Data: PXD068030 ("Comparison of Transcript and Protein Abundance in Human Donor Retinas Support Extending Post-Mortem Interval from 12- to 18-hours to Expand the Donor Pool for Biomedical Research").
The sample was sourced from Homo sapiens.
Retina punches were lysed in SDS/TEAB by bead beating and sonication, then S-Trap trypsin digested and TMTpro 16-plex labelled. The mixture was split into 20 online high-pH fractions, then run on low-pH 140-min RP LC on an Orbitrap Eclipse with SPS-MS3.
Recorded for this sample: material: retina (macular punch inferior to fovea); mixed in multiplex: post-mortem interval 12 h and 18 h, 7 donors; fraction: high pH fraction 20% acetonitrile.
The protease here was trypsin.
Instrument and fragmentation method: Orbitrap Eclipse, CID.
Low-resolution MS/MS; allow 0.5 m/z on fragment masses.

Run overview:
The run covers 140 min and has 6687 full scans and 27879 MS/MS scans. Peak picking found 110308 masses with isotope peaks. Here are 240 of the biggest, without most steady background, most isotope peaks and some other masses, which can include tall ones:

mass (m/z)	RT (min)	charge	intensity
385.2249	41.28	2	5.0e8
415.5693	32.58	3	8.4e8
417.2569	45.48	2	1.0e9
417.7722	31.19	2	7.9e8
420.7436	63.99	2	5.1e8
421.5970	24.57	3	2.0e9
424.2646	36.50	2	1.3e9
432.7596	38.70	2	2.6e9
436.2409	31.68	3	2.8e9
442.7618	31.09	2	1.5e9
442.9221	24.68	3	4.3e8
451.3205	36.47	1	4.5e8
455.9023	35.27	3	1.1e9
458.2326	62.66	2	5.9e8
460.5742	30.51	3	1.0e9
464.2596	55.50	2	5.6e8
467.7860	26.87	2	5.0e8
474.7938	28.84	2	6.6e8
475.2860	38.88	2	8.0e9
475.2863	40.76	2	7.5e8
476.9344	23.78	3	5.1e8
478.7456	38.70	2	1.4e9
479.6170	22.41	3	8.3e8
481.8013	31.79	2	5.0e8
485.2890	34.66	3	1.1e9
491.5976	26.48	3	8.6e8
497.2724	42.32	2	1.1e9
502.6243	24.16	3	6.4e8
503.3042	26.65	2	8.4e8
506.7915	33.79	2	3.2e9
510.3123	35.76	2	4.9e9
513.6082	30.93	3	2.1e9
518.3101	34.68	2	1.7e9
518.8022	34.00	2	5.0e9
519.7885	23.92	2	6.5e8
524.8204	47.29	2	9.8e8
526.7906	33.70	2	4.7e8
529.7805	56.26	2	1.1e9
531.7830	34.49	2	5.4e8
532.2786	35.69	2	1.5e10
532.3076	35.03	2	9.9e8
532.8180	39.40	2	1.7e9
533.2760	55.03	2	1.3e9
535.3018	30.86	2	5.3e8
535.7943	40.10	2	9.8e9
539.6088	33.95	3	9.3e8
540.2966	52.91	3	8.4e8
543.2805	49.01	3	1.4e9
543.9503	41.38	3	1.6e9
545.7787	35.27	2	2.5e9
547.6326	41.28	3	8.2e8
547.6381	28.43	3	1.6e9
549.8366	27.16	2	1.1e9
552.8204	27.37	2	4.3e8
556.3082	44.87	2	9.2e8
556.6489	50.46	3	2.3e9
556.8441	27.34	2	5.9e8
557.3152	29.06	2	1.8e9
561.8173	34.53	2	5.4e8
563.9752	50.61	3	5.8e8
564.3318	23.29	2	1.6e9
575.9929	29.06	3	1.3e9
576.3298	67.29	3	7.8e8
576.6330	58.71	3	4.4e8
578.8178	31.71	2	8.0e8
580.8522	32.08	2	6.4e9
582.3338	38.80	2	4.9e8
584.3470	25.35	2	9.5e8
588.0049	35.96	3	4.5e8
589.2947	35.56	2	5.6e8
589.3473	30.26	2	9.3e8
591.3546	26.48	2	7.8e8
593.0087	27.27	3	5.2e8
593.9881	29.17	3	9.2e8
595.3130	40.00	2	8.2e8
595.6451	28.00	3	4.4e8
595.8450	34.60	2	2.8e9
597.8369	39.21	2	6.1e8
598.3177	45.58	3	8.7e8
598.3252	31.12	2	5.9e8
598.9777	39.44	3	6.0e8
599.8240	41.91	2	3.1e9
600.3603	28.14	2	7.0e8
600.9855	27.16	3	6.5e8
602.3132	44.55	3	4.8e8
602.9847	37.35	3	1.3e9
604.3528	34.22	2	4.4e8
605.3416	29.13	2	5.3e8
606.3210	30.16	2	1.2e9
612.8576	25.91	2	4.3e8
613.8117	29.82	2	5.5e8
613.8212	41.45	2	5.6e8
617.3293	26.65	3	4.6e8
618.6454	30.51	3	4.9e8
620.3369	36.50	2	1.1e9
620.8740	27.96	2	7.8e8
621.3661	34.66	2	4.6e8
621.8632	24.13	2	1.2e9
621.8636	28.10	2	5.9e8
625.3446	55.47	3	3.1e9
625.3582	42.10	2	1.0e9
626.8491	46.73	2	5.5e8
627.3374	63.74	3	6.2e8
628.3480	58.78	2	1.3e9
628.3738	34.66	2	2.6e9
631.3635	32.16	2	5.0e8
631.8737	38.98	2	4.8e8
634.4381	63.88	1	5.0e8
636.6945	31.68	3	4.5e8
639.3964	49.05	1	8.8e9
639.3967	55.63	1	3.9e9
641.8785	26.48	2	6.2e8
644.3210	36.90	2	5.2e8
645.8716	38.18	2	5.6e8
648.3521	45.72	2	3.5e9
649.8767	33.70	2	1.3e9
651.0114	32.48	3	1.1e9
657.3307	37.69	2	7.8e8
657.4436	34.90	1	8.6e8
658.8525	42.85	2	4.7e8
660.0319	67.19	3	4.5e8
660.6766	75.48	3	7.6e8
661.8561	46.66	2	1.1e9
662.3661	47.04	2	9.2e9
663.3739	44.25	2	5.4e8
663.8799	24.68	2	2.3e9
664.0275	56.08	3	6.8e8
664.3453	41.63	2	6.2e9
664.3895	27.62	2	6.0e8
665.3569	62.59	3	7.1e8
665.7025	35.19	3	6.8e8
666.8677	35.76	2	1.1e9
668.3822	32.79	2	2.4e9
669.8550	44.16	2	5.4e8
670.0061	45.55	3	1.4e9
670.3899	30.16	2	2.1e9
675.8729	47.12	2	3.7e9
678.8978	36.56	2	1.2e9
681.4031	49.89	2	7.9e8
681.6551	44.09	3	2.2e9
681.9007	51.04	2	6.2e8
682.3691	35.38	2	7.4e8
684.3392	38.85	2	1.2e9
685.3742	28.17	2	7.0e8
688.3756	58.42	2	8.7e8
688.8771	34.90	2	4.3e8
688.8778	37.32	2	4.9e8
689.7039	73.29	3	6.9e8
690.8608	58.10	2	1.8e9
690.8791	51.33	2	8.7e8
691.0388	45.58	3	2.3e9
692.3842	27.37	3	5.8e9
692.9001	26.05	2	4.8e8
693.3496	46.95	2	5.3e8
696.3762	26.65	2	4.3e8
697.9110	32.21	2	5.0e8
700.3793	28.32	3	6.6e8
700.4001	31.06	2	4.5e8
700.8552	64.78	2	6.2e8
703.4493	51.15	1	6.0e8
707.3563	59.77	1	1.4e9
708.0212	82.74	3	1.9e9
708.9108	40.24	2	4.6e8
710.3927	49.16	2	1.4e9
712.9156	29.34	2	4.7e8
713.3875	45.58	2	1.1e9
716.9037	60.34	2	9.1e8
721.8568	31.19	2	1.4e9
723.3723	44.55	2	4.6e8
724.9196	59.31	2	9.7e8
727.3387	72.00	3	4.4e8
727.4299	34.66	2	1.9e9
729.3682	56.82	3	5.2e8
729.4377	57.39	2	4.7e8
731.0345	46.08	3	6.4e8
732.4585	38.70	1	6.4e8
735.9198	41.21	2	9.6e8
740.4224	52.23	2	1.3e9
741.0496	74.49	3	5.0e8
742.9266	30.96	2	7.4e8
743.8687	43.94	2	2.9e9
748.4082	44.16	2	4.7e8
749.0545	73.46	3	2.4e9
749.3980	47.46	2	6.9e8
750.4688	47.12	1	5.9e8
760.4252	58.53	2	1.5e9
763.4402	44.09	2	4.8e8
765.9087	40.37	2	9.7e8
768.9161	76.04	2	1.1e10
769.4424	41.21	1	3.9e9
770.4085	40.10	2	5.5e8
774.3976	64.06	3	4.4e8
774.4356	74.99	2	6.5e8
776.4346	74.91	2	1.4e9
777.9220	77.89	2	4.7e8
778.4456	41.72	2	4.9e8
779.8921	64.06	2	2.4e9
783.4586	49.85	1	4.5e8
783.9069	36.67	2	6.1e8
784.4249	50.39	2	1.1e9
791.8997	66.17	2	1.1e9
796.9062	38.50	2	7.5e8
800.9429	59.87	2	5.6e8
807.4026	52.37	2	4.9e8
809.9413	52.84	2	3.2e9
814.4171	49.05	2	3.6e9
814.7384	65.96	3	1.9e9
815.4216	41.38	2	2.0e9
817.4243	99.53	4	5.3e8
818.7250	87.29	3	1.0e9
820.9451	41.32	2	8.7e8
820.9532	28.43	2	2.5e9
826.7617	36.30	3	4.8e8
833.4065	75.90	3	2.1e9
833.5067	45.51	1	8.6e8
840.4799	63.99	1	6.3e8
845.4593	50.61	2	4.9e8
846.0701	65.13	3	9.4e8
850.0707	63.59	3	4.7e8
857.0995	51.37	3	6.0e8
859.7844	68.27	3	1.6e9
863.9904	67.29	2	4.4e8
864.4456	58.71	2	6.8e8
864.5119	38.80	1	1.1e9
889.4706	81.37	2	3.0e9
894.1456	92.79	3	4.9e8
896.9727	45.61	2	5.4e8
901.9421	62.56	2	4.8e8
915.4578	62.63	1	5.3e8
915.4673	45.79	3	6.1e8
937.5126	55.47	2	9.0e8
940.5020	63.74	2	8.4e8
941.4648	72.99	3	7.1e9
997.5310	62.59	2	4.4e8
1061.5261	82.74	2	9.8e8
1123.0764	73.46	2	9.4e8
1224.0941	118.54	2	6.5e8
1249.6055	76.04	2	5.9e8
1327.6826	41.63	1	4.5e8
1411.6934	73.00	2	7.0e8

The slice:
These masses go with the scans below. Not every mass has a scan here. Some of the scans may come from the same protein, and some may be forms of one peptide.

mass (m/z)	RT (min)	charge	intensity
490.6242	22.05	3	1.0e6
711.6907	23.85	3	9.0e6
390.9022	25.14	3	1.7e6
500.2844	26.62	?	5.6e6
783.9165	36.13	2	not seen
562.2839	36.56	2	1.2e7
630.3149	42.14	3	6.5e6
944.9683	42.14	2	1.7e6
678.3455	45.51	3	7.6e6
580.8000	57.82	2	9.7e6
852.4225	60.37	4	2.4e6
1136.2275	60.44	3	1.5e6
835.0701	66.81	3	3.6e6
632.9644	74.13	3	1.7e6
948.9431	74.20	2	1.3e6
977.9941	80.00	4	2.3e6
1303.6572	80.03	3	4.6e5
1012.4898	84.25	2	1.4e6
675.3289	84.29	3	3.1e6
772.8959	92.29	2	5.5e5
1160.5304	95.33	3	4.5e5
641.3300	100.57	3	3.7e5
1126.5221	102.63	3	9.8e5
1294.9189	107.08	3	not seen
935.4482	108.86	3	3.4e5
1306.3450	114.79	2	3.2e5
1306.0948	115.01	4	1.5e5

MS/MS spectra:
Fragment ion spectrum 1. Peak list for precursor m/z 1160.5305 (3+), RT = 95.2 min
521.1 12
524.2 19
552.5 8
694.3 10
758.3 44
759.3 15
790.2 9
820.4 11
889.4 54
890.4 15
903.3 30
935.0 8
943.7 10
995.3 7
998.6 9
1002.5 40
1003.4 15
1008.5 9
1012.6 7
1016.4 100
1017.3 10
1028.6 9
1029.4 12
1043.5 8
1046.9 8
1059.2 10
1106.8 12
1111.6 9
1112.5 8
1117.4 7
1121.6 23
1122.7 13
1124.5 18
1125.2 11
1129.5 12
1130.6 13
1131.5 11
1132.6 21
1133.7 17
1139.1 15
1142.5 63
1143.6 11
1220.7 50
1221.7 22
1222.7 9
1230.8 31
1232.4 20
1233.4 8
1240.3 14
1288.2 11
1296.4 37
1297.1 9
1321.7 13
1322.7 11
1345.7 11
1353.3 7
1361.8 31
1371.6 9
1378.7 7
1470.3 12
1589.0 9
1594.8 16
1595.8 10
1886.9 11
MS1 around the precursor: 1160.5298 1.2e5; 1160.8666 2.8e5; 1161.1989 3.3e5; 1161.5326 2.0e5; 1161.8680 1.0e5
Leading candidate: [TMTpro]-EEDAASTLVTGSEYETM[Oxidation]LTEIMSM[Oxidation]GYER
Match confidence: high, 98%
Also possible: none close
Protein: UV excision repair protein RAD23 homolog A (RAD23A, P54725)
Peak identities: {"524.2": "y4", "758.3": "y6", "759.3": "y6 isotope", "820.4": "b5", "889.4": "y7", "890.4": "y7 isotope", "943.7": "y15 2+", "1002.5": "y8", "1003.4": "y8 isotope", "1008.5": "b7", "1059.2": "b17-H2O 2+", "1121.6": "b8 or y19-H2O 2+", "1124.5": "b18 2+", "1130.6": "y19 2+", "1131.5": "y9", "1220.7": "b9", "1221.7": "b9 isotope", "1230.8": "b20-H2O 2+", "1232.4": "y10", "1233.4": "y10 isotope", "1296.4": "b21 2+", "1321.7": "b10", "1322.7": "b10 isotope", "1345.7": "y11", "1361.8": "b22 2+", "1378.7": "b11", "1589.0": "b26 2+", "1594.8": "b13", "1595.8": "b13 isotope", "1886.9": "b15"}

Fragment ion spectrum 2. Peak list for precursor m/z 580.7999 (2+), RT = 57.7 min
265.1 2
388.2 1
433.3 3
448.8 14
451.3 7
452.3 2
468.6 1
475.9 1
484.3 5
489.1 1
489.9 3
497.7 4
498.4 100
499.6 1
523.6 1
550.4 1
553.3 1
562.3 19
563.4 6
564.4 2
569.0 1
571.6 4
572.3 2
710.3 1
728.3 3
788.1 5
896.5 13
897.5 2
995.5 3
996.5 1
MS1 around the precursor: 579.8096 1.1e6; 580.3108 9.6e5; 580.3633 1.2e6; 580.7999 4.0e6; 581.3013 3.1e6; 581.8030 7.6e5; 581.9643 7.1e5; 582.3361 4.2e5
Leading candidate: [TMTpro]-QYGNEVF
Match confidence: low, 45%
Also possible: none close
Protein: T-complex protein 1 subunit theta (CCT8, P50990), if the peptide is right
Peak identities: {"265.1": "y2", "433.3": "b1", "710.3": "y6-H2O", "728.3": "y6", "896.5": "b5", "897.5": "b5 isotope", "995.5": "b6", "996.5": "b6 isotope"}

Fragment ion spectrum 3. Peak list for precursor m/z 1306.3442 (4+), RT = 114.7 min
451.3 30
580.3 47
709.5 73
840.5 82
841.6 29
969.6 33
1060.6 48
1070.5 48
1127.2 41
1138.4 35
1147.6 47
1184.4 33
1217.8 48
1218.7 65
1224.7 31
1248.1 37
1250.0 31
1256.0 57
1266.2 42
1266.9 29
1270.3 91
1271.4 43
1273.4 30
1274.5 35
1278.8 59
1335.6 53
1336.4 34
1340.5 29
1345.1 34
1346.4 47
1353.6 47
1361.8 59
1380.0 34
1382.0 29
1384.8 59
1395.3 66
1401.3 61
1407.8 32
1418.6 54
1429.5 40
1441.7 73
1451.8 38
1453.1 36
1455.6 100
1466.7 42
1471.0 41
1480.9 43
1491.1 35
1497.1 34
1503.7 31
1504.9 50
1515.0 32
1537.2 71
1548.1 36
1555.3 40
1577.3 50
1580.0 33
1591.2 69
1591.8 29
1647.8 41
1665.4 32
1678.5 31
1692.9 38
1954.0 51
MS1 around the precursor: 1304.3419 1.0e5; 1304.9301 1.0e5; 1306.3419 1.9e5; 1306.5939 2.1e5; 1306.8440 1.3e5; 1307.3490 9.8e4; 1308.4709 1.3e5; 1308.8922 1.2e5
Leading candidate: [TMTpro]-N[Deamidated]PQNSSQSADGLRC[Carbamidomethyl]AVSDVEMQEHYDEFFEEVFTEMEEK[TMTpro] via the M+1 peak
Match confidence: low, 50%
Also possible: [TMTpro]-NPQN[Deamidated]SSQSADGLRC[Carbamidomethyl]AVSDVEMQEHYDEFFEEVFTEMEEK[TMTpro] via the M+1 peak - very low, 20%; [TMTpro]-NPQNSSQSADGLRC[Carbamidomethyl]AVSDVEMQ[Deamidated]EHYDEFFEEVFTEMEEK[TMTpro] via the M+1 peak - very low, 5%; [TMTpro]-NPQNSSQ[Deamidated]SADGLRC[Carbamidomethyl]AVSDVEMQEHYDEFFEEVFTEMEEK[TMTpro] via the M+1 peak - very low, 5%
Protein: Splicing factor U2AF 35 kDa subunit (U2AF1, Q01081)
Peak identities for the leading candidate: {"451.3": "y1", "580.3": "y2", "709.5": "y3", "840.5": "y4", "841.6": "y4 isotope", "969.6": "y5", "1070.5": "y6", "1217.8": "y7", "1340.5": "b22 2+", "1382.0": "y32-H2O 3+", "1384.8": "b33 3+", "1401.3": "y19 2+", "1418.6": "b34 3+", "1555.3": "b25 2+", "1591.2": "b38 3+"}

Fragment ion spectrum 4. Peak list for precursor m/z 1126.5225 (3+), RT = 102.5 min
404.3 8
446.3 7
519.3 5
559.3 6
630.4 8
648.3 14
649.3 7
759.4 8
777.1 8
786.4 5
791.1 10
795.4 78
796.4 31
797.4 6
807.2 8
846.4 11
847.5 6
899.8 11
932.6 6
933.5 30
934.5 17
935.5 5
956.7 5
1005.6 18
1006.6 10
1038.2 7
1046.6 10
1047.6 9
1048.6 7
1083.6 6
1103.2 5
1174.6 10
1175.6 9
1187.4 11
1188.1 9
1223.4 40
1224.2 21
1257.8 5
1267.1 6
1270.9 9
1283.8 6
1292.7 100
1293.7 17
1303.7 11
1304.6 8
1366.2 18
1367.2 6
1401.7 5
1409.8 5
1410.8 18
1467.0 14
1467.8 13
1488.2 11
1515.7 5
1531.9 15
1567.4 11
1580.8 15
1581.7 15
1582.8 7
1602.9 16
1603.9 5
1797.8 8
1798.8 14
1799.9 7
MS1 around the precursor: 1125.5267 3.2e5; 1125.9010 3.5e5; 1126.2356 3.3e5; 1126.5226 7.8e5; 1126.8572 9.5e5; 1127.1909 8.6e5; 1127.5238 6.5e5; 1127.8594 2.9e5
Leading candidate: [TMTpro]-VDEFPLC[Trioxidation]GHMVSDEYEQLSSEALEAAR
Match confidence: fairly high, 85%
Also possible: none close
Protein: Large ribosomal subunit protein uL16 (RPL10, P27635)
Peak identities: {"404.3": "b1", "446.3": "y4", "519.3": "b2", "559.3": "y5", "648.3": "b3", "649.3": "b3 isotope", "759.4": "y7", "791.1": "b11 2+", "795.4": "b4", "796.4": "b4 isotope", "846.4": "y8", "847.5": "y8 isotope", "899.8": "y16 2+", "933.5": "y9", "934.5": "y9 isotope", "956.7": "b14 2+", "1005.6": "b6", "1006.6": "b6 isotope", "1038.2": "b15 2+", "1046.6": "y10", "1174.6": "y11", "1175.6": "y11 isotope", "1187.4": "y21 2+", "1223.4": "b18 2+", "1267.1": "b19 2+", "1303.7": "y12", "1304.6": "y12 isotope", "1467.0": "b23 2+", "1580.8": "b11", "1581.7": "b11 isotope", "1797.8": "y16"}

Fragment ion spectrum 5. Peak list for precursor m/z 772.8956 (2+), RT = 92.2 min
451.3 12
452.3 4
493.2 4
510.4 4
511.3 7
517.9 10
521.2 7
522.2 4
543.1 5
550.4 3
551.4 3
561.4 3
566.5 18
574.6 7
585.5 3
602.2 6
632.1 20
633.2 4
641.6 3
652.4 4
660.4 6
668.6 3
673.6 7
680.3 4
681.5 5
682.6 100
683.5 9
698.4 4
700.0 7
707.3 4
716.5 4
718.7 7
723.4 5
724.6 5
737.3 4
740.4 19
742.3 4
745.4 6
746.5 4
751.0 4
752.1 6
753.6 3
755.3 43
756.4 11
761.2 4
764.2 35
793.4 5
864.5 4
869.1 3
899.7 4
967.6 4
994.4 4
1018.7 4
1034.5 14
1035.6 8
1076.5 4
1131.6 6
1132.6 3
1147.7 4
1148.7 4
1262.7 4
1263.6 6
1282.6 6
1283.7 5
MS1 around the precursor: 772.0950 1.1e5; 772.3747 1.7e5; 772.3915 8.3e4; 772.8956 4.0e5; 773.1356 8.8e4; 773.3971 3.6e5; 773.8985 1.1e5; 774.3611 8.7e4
Leading candidate: [TMTpro]-DMLEAGILDTY
Match confidence: medium, 75%
Also possible: none close
Protein: T-complex protein 1 subunit theta (CCT8, P50990), if the peptide is right
Peak identities: {"493.2": "y4-H2O", "511.3": "y4", "681.5": "y6", "764.2": "precursor-H2O 2+", "793.4": "b4", "864.5": "b5", "994.4": "y9", "1034.5": "b7", "1035.6": "b7 isotope", "1147.7": "b8", "1262.7": "b9"}

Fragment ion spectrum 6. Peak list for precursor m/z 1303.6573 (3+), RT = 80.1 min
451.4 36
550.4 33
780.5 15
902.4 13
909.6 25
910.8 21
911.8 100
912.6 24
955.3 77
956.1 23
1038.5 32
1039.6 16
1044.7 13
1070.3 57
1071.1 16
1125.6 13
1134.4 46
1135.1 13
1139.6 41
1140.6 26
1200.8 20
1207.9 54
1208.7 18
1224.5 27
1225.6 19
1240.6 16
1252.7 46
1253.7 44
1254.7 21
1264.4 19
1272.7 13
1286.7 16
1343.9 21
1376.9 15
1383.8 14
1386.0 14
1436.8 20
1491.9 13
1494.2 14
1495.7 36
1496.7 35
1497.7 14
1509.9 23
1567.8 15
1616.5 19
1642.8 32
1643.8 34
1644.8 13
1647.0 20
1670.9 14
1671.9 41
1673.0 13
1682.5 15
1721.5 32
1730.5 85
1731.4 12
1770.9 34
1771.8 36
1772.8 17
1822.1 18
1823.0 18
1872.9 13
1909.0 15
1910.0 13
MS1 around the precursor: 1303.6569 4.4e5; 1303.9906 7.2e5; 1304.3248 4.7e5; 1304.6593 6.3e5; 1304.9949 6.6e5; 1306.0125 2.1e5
Leading candidate: [TMTpro]-ELAGTM[Oxidation]DGEGTLFQTESPQSGSILTEETEVK[TMTpro]
Match confidence: high, 99%
Also possible: none close
Protein: Pre-B-cell leukemia transcription factor-interacting protein 1 (PBXIP1, Q96AQ6)
Peak identities: {"451.4": "y1", "550.4": "y2", "780.5": "y4", "909.6": "y5", "911.8": "y14 2+", "955.3": "y15 2+", "1038.5": "y6 or b7", "1044.7": "b17 2+", "1070.3": "y17 2+", "1134.4": "y18 2+", "1139.6": "y7", "1140.6": "y7 isotope", "1200.8": "b20 2+", "1207.9": "y19 2+", "1224.5": "b9", "1225.6": "b9 isotope", "1252.7": "y8", "1253.7": "y8 isotope", "1264.4": "y20 2+", "1272.7": "b22 2+", "1376.9": "b24-H2O 2+", "1386.0": "b24 2+", "1491.9": "y11-H2O or b26-H2O 2+", "1494.2": "y25 2+", "1495.7": "b12", "1496.7": "b12 isotope", "1509.9": "y11", "1642.8": "b13", "1643.8": "b13 isotope", "1770.9": "b14", "1771.8": "b14 isotope", "1822.1": "y14", "1823.0": "y14 isotope", "1909.0": "y15", "1910.0": "y15 isotope"}

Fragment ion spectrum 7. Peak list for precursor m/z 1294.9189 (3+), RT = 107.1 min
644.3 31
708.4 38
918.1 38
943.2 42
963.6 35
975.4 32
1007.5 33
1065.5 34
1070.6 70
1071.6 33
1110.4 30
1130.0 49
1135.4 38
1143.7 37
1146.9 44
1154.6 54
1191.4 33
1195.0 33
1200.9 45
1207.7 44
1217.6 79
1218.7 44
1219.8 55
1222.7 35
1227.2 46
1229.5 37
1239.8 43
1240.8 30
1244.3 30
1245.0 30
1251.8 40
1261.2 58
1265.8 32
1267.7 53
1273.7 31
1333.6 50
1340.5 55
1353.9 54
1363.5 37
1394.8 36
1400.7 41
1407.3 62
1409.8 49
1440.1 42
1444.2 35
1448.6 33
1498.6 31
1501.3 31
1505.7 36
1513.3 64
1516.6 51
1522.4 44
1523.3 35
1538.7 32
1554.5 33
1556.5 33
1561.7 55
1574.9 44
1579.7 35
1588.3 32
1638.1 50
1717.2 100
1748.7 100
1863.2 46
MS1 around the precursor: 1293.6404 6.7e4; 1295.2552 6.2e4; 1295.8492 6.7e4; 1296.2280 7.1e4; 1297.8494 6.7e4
Leading candidate: [TMTpro]-C[Carbamidomethyl]AVSDVEM[Oxidation]QEHYDEFFEEVFTEMEEK[TMTpro] via the M+1 peak
Match confidence: very low, 35%
Also possible: none close
Protein: Splicing factor U2AF 35 kDa subunit (U2AF1, Q01081), if the peptide is right
Peak identities: {"943.2": "b13 2+", "1007.5": "b14 2+", "1065.5": "b7", "1070.6": "y6", "1071.6": "y6 isotope", "1154.6": "b16 2+", "1217.6": "y7", "1218.7": "y7 isotope", "1340.5": "b9", "1574.9": "y10"}

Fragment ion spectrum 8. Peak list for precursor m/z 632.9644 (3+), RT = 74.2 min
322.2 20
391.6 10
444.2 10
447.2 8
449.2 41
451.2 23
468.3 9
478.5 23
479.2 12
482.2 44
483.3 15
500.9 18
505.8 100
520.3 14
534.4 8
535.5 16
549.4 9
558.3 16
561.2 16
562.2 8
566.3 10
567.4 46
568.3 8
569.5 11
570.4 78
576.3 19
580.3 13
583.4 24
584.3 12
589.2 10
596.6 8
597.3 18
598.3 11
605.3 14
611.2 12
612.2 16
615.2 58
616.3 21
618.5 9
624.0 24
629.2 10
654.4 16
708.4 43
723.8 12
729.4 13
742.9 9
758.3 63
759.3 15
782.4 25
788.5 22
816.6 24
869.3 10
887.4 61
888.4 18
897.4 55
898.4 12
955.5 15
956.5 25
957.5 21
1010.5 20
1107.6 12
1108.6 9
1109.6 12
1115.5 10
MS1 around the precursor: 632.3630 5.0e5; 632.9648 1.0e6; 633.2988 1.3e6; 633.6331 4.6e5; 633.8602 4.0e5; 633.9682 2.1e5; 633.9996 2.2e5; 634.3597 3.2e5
Leading candidate: [TMTpro]-YDAQDLEEFC[Carbamidomethyl]FR
Match confidence: high, 99%
Also possible: none close
Protein: RCC1 and BTB domain-containing protein 2 (RCBTB2, O95199)
Peak identities: {"322.2": "y2", "444.2": "y6 2+", "449.2": "b5 2+", "468.3": "b1", "482.2": "y3", "483.3": "y3 isotope", "500.9": "y7 2+", "505.8": "b6 2+", "558.3": "y8 2+", "570.4": "b7 2+", "629.2": "y4", "654.4": "b3", "708.4": "b9 2+", "758.3": "y5", "759.3": "y5 isotope", "782.4": "b4", "788.5": "b10 2+", "887.4": "y6", "888.4": "y6 isotope", "897.4": "b5", "898.4": "b5 isotope", "1010.5": "b6", "1115.5": "y8"}

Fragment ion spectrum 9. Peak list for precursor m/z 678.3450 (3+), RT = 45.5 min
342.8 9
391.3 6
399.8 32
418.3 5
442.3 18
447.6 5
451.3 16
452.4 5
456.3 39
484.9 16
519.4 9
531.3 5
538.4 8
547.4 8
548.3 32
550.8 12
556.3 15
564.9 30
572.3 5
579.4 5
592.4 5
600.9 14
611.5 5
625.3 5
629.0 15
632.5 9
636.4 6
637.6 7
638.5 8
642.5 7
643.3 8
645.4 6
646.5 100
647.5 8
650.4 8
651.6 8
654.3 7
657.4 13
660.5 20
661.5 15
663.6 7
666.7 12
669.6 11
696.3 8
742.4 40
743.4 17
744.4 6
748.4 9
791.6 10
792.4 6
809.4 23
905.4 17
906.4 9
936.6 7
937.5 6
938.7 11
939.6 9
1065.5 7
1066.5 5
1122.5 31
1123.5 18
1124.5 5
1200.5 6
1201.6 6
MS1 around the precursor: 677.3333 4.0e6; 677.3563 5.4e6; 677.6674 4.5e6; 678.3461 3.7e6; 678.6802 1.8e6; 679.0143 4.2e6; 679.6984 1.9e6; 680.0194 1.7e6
Leading candidate: [TMTpro]-HNQNLGC[Carbamidomethyl]YPVELER
Match confidence: high, 99%
Also possible: none close
Protein: Membrane-associated guanylate kinase, WW and PDZ domain-containing protein 3 (MAGI3, Q5TCQ9)
Peak identities: {"342.8": "b3 2+", "399.8": "b4 2+", "442.3": "b1", "456.3": "b5 2+", "484.9": "b6 2+", "538.4": "b2-H2O", "556.3": "b2", "564.9": "b7 2+", "645.4": "y5", "646.5": "b8 2+", "742.4": "y6", "743.4": "y6 isotope", "809.4": "b11 2+", "905.4": "y7", "906.4": "y7 isotope", "1065.5": "y8", "1066.5": "y8 isotope", "1122.5": "y9", "1123.5": "y9 isotope"}

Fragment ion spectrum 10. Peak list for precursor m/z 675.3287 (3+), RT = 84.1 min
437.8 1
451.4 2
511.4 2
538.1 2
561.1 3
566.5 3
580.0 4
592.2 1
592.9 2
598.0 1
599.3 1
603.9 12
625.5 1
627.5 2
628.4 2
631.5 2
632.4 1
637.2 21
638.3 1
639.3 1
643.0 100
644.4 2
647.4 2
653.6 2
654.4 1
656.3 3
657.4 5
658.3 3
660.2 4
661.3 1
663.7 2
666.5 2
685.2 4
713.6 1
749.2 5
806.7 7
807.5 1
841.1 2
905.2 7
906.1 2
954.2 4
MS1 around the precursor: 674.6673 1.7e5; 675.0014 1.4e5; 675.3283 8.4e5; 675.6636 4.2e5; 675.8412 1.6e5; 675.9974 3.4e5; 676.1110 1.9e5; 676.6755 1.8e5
Leading candidate: [TMTpro]-TPEELFHPLGADS[Phospho]QV
Match confidence: fairly high, 95%
Also possible: none close
Protein: Solute carrier family 2, facilitated glucose transporter member 1 (SLC2A1, P11166)
Peak identities: {"580.0": "b7 2+", "603.9": "b14-H3PO4 3+", "643.0": "precursor-H3PO4 3+", "656.3": "y6", "685.2": "b9 2+", "749.2": "b11 2+", "806.7": "b12 2+", "905.2": "b14-H3PO4 2+", "954.2": "b14 2+"}

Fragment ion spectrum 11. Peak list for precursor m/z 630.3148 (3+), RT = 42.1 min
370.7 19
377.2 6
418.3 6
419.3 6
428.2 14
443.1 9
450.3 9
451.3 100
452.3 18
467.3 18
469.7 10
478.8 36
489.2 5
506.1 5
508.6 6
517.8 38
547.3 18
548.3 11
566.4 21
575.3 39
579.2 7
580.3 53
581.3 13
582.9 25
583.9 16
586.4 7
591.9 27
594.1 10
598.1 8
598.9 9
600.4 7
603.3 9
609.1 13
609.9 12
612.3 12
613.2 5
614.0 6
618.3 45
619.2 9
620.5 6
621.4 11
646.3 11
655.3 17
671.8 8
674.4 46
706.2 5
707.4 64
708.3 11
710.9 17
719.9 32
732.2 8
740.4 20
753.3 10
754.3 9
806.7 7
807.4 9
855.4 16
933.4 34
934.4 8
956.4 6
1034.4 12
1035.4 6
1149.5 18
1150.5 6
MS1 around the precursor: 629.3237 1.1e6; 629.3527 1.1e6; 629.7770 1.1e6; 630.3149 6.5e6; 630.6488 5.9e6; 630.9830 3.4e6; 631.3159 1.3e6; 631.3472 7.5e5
Leading candidate: [TMTpro]-LEC[Carbamidomethyl]PETDC[Carbamidomethyl]EK[TMTpro]
Match confidence: high, 99%
Also possible: none close
Protein: Interferon-induced protein with tetratricopeptide repeats 5 (IFIT5, Q13325)
Peak identities: {"370.7": "y3 2+", "418.3": "b1", "428.2": "y4 2+", "451.3": "y1", "452.3": "y1 isotope", "467.3": "b5 2+", "469.7": "y5-H2O 2+", "478.8": "y5 2+", "517.8": "b6 2+", "547.3": "b2", "566.4": "b7-H2O 2+", "575.3": "b7 2+", "580.3": "y2", "581.3": "y2 isotope", "591.9": "y7 2+", "646.3": "b8-H2O 2+", "655.3": "b8 2+", "671.8": "y8 2+", "707.4": "b3", "708.3": "b3 isotope", "710.9": "b9-H2O 2+", "719.9": "b9 2+", "740.4": "y3", "855.4": "y4", "933.4": "b5", "934.4": "b5 isotope", "956.4": "y5", "1034.4": "b6", "1035.4": "b6 isotope", "1149.5": "b7", "1150.5": "b7 isotope"}

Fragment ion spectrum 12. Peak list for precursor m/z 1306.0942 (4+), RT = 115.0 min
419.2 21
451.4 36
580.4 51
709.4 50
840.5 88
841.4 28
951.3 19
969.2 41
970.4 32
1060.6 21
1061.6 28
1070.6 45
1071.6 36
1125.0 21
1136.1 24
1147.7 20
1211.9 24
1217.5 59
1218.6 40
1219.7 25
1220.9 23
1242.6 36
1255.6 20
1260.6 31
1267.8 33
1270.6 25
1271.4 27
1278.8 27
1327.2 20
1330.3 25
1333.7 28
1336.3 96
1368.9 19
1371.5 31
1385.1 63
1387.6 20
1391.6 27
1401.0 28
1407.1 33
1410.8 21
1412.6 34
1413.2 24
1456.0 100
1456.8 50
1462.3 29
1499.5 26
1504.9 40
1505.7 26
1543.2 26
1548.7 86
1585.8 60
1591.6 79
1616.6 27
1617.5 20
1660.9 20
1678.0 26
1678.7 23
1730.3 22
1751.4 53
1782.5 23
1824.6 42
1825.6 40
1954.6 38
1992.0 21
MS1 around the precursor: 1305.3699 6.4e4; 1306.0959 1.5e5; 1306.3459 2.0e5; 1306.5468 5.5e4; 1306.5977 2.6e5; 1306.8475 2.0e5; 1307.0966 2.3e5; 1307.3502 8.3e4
Leading candidate: [TMTpro]-NPQNSSQSADGLR[Deamidated]C[Carbamidomethyl]AVSDVEMQEHYDEFFEEVFTEMEEK[TMTpro]
Match confidence: low, 45%
Also possible: [TMTpro]-NPQN[Deamidated]SSQSADGLRC[Carbamidomethyl]AVSDVEMQEHYDEFFEEVFTEMEEK[TMTpro] - very low, 15%; [TMTpro]-N[Deamidated]PQNSSQSADGLRC[Carbamidomethyl]AVSDVEMQEHYDEFFEEVFTEMEEK[TMTpro] - very low, 10%; [TMTpro]-NPQNSSQSADGLRC[Carbamidomethyl]AVSDVEMQ[Deamidated]EHYDEFFEEVFTEMEEK[TMTpro] - very low, 5%
Too few site-determining ions to place the modification firmly.
Protein: Splicing factor U2AF 35 kDa subunit (U2AF1, Q01081), if the peptide is right
Peak identities for the leading candidate: {"419.2": "b1", "451.4": "y1", "580.4": "y2", "709.4": "y3", "840.5": "y4", "841.4": "y4 isotope", "1060.6": "b7", "1070.6": "y6", "1071.6": "y6 isotope", "1217.5": "y7", "1267.8": "b21-H2O 2+", "1333.7": "b10", "1401.0": "y19 2+", "1616.6": "y23 2+", "1660.9": "b13", "1824.6": "b29 2+"}

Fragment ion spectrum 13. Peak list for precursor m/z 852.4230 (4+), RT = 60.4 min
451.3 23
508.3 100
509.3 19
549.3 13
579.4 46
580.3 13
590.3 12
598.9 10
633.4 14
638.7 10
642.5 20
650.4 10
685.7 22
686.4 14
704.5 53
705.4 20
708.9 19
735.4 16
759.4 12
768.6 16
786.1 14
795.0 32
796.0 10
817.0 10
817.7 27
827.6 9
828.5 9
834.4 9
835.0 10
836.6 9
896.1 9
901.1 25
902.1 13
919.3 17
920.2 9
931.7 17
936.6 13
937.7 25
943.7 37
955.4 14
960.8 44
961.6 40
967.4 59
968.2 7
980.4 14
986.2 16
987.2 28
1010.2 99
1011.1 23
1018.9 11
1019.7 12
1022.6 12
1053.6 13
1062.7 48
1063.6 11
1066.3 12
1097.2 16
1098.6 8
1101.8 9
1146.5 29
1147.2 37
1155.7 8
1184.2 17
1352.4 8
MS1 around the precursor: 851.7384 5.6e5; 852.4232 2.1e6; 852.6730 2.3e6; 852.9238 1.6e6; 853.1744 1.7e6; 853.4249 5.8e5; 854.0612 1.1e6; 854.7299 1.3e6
Leading candidate: [TMTpro]-SAGLAPDC[Carbamidomethyl]EASATAETTVSSVGTC[Carbamidomethyl]EAAGK[TMTpro]
Match confidence: high, 99%
Also possible: none close
Protein: Adenosine 5'-monophosphoramidase HINT3 (HINT3, Q9NQE9)
Peak identities: {"451.3": "y1", "508.3": "y2", "509.3": "y2 isotope", "549.3": "y8 2+", "579.4": "y3", "580.3": "y3 isotope", "598.9": "y9 2+", "633.4": "b4", "642.5": "y10 2+", "650.4": "y4", "704.5": "b5", "705.4": "b5 isotope", "735.4": "y12 2+", "786.1": "y13 2+", "795.0": "b14-H2O 2+", "836.6": "y14 2+", "901.1": "y15 2+", "919.3": "b16 2+", "936.6": "y16 2+", "960.8": "b17-H2O 2+", "987.2": "y17 2+", "1010.2": "b18-H2O 2+", "1018.9": "b18 2+", "1022.6": "y18 2+", "1053.6": "b19-H2O 2+", "1062.7": "b19 2+", "1066.3": "y19 2+", "1101.8": "y20 2+", "1155.7": "b21 2+", "1184.2": "b22 2+", "1352.4": "y24 2+"}

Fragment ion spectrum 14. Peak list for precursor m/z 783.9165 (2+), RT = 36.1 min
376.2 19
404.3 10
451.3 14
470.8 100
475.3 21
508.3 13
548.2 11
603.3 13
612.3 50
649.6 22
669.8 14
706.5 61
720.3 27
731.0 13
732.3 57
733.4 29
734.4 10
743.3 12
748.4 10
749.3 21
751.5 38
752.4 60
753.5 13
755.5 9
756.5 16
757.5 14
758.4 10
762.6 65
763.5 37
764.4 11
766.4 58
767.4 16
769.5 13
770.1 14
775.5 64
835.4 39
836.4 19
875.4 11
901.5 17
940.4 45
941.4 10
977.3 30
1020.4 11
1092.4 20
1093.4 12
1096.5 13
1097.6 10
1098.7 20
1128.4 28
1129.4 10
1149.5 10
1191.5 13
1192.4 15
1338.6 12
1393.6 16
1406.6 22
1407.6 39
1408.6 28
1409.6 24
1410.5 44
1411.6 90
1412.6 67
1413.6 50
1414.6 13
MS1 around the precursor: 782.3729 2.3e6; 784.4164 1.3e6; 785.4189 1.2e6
Leading candidate: [TMTpro]-AVSTGDC[Carbamidomethyl]GQVLR
Match confidence: fairly high, 90%
Also possible: none close
Protein: Mitotic deacetylase-associated SANT domain protein (MIDEAS, Q6PJG2)
Peak identities: {"376.2": "b1", "475.3": "b2", "720.3": "b5", "732.3": "y6", "733.4": "y6 isotope", "835.4": "b6", "836.4": "b6 isotope", "977.3": "b7-H2O", "1092.4": "y10", "1093.4": "y10 isotope", "1191.5": "y11"}

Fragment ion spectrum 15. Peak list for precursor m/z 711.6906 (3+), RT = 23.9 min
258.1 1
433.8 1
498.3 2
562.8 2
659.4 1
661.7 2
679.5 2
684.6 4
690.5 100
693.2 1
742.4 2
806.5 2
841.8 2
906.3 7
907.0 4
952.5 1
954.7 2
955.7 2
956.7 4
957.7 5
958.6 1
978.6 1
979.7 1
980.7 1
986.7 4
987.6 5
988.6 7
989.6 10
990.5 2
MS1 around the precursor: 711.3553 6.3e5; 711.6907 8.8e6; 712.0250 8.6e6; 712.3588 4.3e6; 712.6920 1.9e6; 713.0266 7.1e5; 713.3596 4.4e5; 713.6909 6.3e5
Leading candidate: [TMTpro]-K[TMTpro]EEEC[Carbamidomethyl]QAGAAEM[Oxidation]R
Match confidence: high, 99%
Also possible: none close
Protein: CDK5 regulatory subunit-associated protein 3 (CDK5RAP3, Q96JB5)
Peak identities: {"562.8": "b4 2+", "742.4": "b7 2+", "906.3": "b11 2+"}

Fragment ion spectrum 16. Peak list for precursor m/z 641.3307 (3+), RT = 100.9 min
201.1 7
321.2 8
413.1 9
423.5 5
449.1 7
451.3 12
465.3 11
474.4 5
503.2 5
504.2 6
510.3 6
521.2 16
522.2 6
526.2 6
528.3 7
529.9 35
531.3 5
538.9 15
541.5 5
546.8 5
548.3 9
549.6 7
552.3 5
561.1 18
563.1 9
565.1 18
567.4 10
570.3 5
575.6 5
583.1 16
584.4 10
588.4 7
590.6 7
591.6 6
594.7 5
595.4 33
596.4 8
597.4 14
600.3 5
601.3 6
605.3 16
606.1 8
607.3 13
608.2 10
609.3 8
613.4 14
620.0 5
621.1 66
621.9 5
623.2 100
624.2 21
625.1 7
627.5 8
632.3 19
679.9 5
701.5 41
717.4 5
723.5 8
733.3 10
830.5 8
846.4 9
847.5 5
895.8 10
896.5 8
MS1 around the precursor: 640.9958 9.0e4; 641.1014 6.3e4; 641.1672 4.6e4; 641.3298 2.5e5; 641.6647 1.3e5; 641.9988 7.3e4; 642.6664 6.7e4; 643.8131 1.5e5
Leading candidate: [TMTpro]-SPEEVTELVLDNC[Carbamidomethyl]L
Match confidence: low, 60%
Also possible: none close
Protein: Acidic leucine-rich nuclear phosphoprotein 32 family member E (ANP32E, Q9BTT0), if the peptide is right
Peak identities: {"503.2": "y4-H2O", "521.2": "y4", "522.2": "y4 isotope", "529.9": "b7-H2O 2+", "538.9": "b7 2+", "595.4": "b8 2+", "600.3": "b3-H2O", "701.5": "b10 2+", "733.3": "y6", "846.4": "y7 or b5", "895.8": "b13 2+"}

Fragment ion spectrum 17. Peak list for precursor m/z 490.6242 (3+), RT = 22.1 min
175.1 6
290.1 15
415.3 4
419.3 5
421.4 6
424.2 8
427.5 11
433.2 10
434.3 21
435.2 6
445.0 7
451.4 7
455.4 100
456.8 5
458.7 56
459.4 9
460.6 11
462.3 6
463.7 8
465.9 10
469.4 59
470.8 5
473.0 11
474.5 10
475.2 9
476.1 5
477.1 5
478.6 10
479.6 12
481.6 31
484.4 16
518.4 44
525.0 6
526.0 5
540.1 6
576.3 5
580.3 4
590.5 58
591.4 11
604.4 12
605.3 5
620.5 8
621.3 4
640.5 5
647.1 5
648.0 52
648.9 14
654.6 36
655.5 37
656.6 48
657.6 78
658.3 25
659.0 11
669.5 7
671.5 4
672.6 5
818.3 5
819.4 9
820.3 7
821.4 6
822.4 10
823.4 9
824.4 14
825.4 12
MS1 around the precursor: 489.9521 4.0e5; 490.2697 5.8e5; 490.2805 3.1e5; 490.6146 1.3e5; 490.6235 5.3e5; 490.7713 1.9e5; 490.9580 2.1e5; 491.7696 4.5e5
Leading candidate: [TMTpro]-ERGTGDVK[TMTpro]
Match confidence: low, 50%
Also possible: none close
Protein: Ran-specific GTPase-activating protein (RANBP1, P43487), if the peptide is right
Peak identities: {"433.2": "y1-H2O", "434.3": "b1", "435.2": "b1 isotope", "451.4": "y1", "460.6": "b6 2+", "590.5": "b2", "591.4": "b2 isotope"}

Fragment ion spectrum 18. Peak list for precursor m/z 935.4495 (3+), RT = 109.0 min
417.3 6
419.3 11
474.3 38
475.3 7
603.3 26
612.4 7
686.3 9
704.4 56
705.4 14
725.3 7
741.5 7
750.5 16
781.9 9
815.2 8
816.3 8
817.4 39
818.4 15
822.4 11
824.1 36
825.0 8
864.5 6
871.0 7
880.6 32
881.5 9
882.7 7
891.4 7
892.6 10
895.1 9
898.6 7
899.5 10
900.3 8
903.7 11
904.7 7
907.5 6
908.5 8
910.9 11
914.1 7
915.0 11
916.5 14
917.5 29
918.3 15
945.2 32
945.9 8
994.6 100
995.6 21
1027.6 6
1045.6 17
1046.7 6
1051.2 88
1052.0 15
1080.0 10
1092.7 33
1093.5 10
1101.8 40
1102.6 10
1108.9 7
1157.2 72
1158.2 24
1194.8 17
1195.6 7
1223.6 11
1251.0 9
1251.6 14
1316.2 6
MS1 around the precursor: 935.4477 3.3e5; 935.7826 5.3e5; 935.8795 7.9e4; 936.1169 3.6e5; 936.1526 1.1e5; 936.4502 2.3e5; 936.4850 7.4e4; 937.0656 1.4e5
Leading candidate: [TMTpro]-NPEGDENYM[Oxidation]EFLEVLTEGLER
Match confidence: high, 99%
Also possible: none close
Protein: Solute carrier family 12 member 6 (SLC12A6, Q9UHW9)
Peak identities: {"417.3": "y3", "419.3": "b1", "474.3": "y4", "475.3": "y4 isotope", "603.3": "y5", "686.3": "y6-H2O", "704.4": "y6", "705.4": "y6 isotope", "741.5": "b10-H2O 2+", "750.5": "b10 2+", "817.4": "y7 or b5", "824.1": "b11 2+", "880.6": "b12 2+", "898.6": "y8-H2O", "899.5": "y8-NH3", "916.5": "y8", "945.2": "b13 2+", "994.6": "y16 2+ or b14 2+", "1027.6": "y9-H2O", "1045.6": "y9", "1046.7": "y9 isotope", "1051.2": "b15 2+", "1092.7": "b16-H2O 2+", "1101.8": "b16 2+", "1157.2": "b17-H2O 2+", "1194.8": "b18 2+", "1223.6": "b8", "1251.0": "b19 2+"}

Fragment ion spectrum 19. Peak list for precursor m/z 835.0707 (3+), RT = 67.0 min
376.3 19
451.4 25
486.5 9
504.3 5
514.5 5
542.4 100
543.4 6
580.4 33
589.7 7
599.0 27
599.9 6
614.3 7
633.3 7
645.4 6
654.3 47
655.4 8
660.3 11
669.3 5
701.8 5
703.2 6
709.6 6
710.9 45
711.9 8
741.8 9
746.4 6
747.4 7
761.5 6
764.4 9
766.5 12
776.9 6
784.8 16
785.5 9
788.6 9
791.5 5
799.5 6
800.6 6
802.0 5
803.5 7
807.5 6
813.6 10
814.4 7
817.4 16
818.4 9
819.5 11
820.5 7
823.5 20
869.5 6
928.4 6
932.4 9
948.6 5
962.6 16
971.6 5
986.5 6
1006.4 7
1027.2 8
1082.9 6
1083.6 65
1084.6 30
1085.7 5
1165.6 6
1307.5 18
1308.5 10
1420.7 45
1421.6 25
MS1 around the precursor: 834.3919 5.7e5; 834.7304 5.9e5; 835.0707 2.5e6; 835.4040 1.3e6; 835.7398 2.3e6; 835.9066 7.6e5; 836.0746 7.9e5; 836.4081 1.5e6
Leading candidate: [TMTpro]-APEDC[Carbamidomethyl]EDGELPYGWEK[TMTpro]
Match confidence: high, 99%
Also possible: none close
Protein: Membrane-associated guanylate kinase, WW and PDZ domain-containing protein 3 (MAGI3, Q5TCQ9)
Peak identities: {"376.3": "b1", "451.4": "y1", "542.4": "y6 2+", "580.4": "y2", "599.0": "y7 2+", "645.4": "b9-H2O 2+", "654.3": "b9 2+", "710.9": "b10 2+", "766.5": "y3", "823.5": "y4", "869.5": "b13 2+", "962.6": "b14 2+", "986.5": "y5", "1006.4": "b6", "1027.2": "b15 2+", "1083.6": "y6", "1084.6": "y6 isotope", "1307.5": "b9", "1308.5": "b9 isotope", "1420.7": "b10", "1421.6": "b10 isotope"}

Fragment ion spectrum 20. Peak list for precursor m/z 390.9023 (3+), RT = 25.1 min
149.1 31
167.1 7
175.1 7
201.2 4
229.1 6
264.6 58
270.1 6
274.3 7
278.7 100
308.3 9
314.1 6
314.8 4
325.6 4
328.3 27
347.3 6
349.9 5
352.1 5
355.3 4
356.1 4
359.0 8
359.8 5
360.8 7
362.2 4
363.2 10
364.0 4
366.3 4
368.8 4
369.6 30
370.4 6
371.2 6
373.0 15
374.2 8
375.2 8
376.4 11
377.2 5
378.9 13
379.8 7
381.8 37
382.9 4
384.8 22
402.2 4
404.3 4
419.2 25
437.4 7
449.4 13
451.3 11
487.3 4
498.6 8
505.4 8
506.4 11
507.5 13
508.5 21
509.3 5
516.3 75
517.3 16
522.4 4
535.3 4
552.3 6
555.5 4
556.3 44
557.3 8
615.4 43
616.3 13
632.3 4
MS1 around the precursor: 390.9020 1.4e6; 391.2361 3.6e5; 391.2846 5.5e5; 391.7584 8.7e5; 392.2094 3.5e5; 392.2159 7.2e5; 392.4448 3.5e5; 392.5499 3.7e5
Leading candidate: [TMTpro]-GGHVEIVR
Match confidence: fairly high, 95%
Also possible: none close
Protein: Kinase D-interacting substrate of 220 kDa (KIDINS220, Q9ULH0)
Peak identities: {"175.1": "y1", "274.3": "y2", "278.7": "b3 2+", "308.3": "y5 2+", "328.3": "b4 2+", "362.2": "b1", "419.2": "b2", "449.4": "b6 2+", "516.3": "y4", "517.3": "y4 isotope", "556.3": "b3", "557.3": "b3 isotope", "615.4": "y5", "616.3": "y5 isotope"}

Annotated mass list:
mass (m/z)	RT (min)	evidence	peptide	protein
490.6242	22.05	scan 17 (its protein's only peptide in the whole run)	[TMTpro]-ERGTGDVK[TMTpro] (only a guess)	RANBP1, if the peptide is right (rests on one peptide)
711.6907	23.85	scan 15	[TMTpro]-K[TMTpro]EEEC[Carbamidomethyl]QAGAAEM[Oxidation]R	CDK5RAP3
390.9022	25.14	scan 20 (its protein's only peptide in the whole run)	[TMTpro]-GGHVEIVR	KIDINS220 (rests on one peptide)
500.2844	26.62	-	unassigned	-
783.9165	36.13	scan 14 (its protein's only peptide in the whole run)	[TMTpro]-AVSTGDC[Carbamidomethyl]GQVLR	MIDEAS (rests on one peptide)
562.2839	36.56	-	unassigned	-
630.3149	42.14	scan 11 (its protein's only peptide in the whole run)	[TMTpro]-LEC[Carbamidomethyl]PETDC[Carbamidomethyl]EK[TMTpro]	IFIT5 (rests on one peptide)
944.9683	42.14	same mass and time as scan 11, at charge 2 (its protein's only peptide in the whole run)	[TMTpro]-LEC[Carbamidomethyl]PETDC[Carbamidomethyl]EK[TMTpro]	IFIT5 (rests on one peptide)
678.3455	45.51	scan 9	[TMTpro]-HNQNLGC[Carbamidomethyl]YPVELER	MAGI3
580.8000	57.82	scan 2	[TMTpro]-QYGNEVF (only a guess)	CCT8, if the peptide is right
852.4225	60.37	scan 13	[TMTpro]-SAGLAPDC[Carbamidomethyl]EASATAETTVSSVGTC[Carbamidomethyl]EAAGK[TMTpro]	HINT3
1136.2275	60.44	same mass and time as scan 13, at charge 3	[TMTpro]-SAGLAPDC[Carbamidomethyl]EASATAETTVSSVGTC[Carbamidomethyl]EAAGK[TMTpro]	HINT3
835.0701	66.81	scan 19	[TMTpro]-APEDC[Carbamidomethyl]EDGELPYGWEK[TMTpro]	MAGI3
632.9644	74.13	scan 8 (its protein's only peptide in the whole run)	[TMTpro]-YDAQDLEEFC[Carbamidomethyl]FR	RCBTB2 (rests on one peptide)
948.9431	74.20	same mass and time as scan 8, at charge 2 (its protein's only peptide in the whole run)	[TMTpro]-YDAQDLEEFC[Carbamidomethyl]FR	RCBTB2 (rests on one peptide)
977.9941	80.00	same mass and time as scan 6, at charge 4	[TMTpro]-ELAGTM[Oxidation]DGEGTLFQTESPQSGSILTEETEVK[TMTpro]	PBXIP1
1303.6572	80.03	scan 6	[TMTpro]-ELAGTM[Oxidation]DGEGTLFQTESPQSGSILTEETEVK[TMTpro]	PBXIP1
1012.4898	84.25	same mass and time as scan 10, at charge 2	[TMTpro]-TPEELFHPLGADS[Phospho]QV	SLC2A1
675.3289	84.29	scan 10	[TMTpro]-TPEELFHPLGADS[Phospho]QV	SLC2A1
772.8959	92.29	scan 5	[TMTpro]-DMLEAGILDTY (uncertain)	CCT8, if the peptide is right
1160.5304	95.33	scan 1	[TMTpro]-EEDAASTLVTGSEYETM[Oxidation]LTEIMSM[Oxidation]GYER	RAD23A
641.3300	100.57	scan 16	[TMTpro]-SPEEVTELVLDNC[Carbamidomethyl]L (uncertain)	ANP32E, if the peptide is right
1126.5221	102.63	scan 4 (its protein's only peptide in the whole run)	[TMTpro]-VDEFPLC[Trioxidation]GHMVSDEYEQLSSEALEAAR	RPL10 (rests on one peptide)
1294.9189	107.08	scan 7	[TMTpro]-C[Carbamidomethyl]AVSDVEM[Oxidation]QEHYDEFFEEVFTEMEEK[TMTpro] via the M+1 peak (only a guess)	U2AF1, if the peptide is right
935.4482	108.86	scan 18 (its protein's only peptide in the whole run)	[TMTpro]-NPEGDENYM[Oxidation]EFLEVLTEGLER	SLC12A6 (rests on one peptide)
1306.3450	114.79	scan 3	[TMTpro]-N[Deamidated]PQNSSQSADGLRC[Carbamidomethyl]AVSDVEMQEHYDEFFEEVFTEMEEK[TMTpro] via the M+1 peak (uncertain)	U2AF1
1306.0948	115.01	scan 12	[TMTpro]-NPQNSSQSADGLR[Deamidated]C[Carbamidomethyl]AVSDVEMQEHYDEFFEEVFTEMEEK[TMTpro] (only a guess)	U2AF1, if the peptide is right

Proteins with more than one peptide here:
- Scans 9 and 19: 2 peptides of Membrane-associated guanylate kinase, WW and PDZ domain-containing protein 3 (MAGI3, Q5TCQ9). These scans cover residues 332-347 and 1013-1026 of its 1481 residues.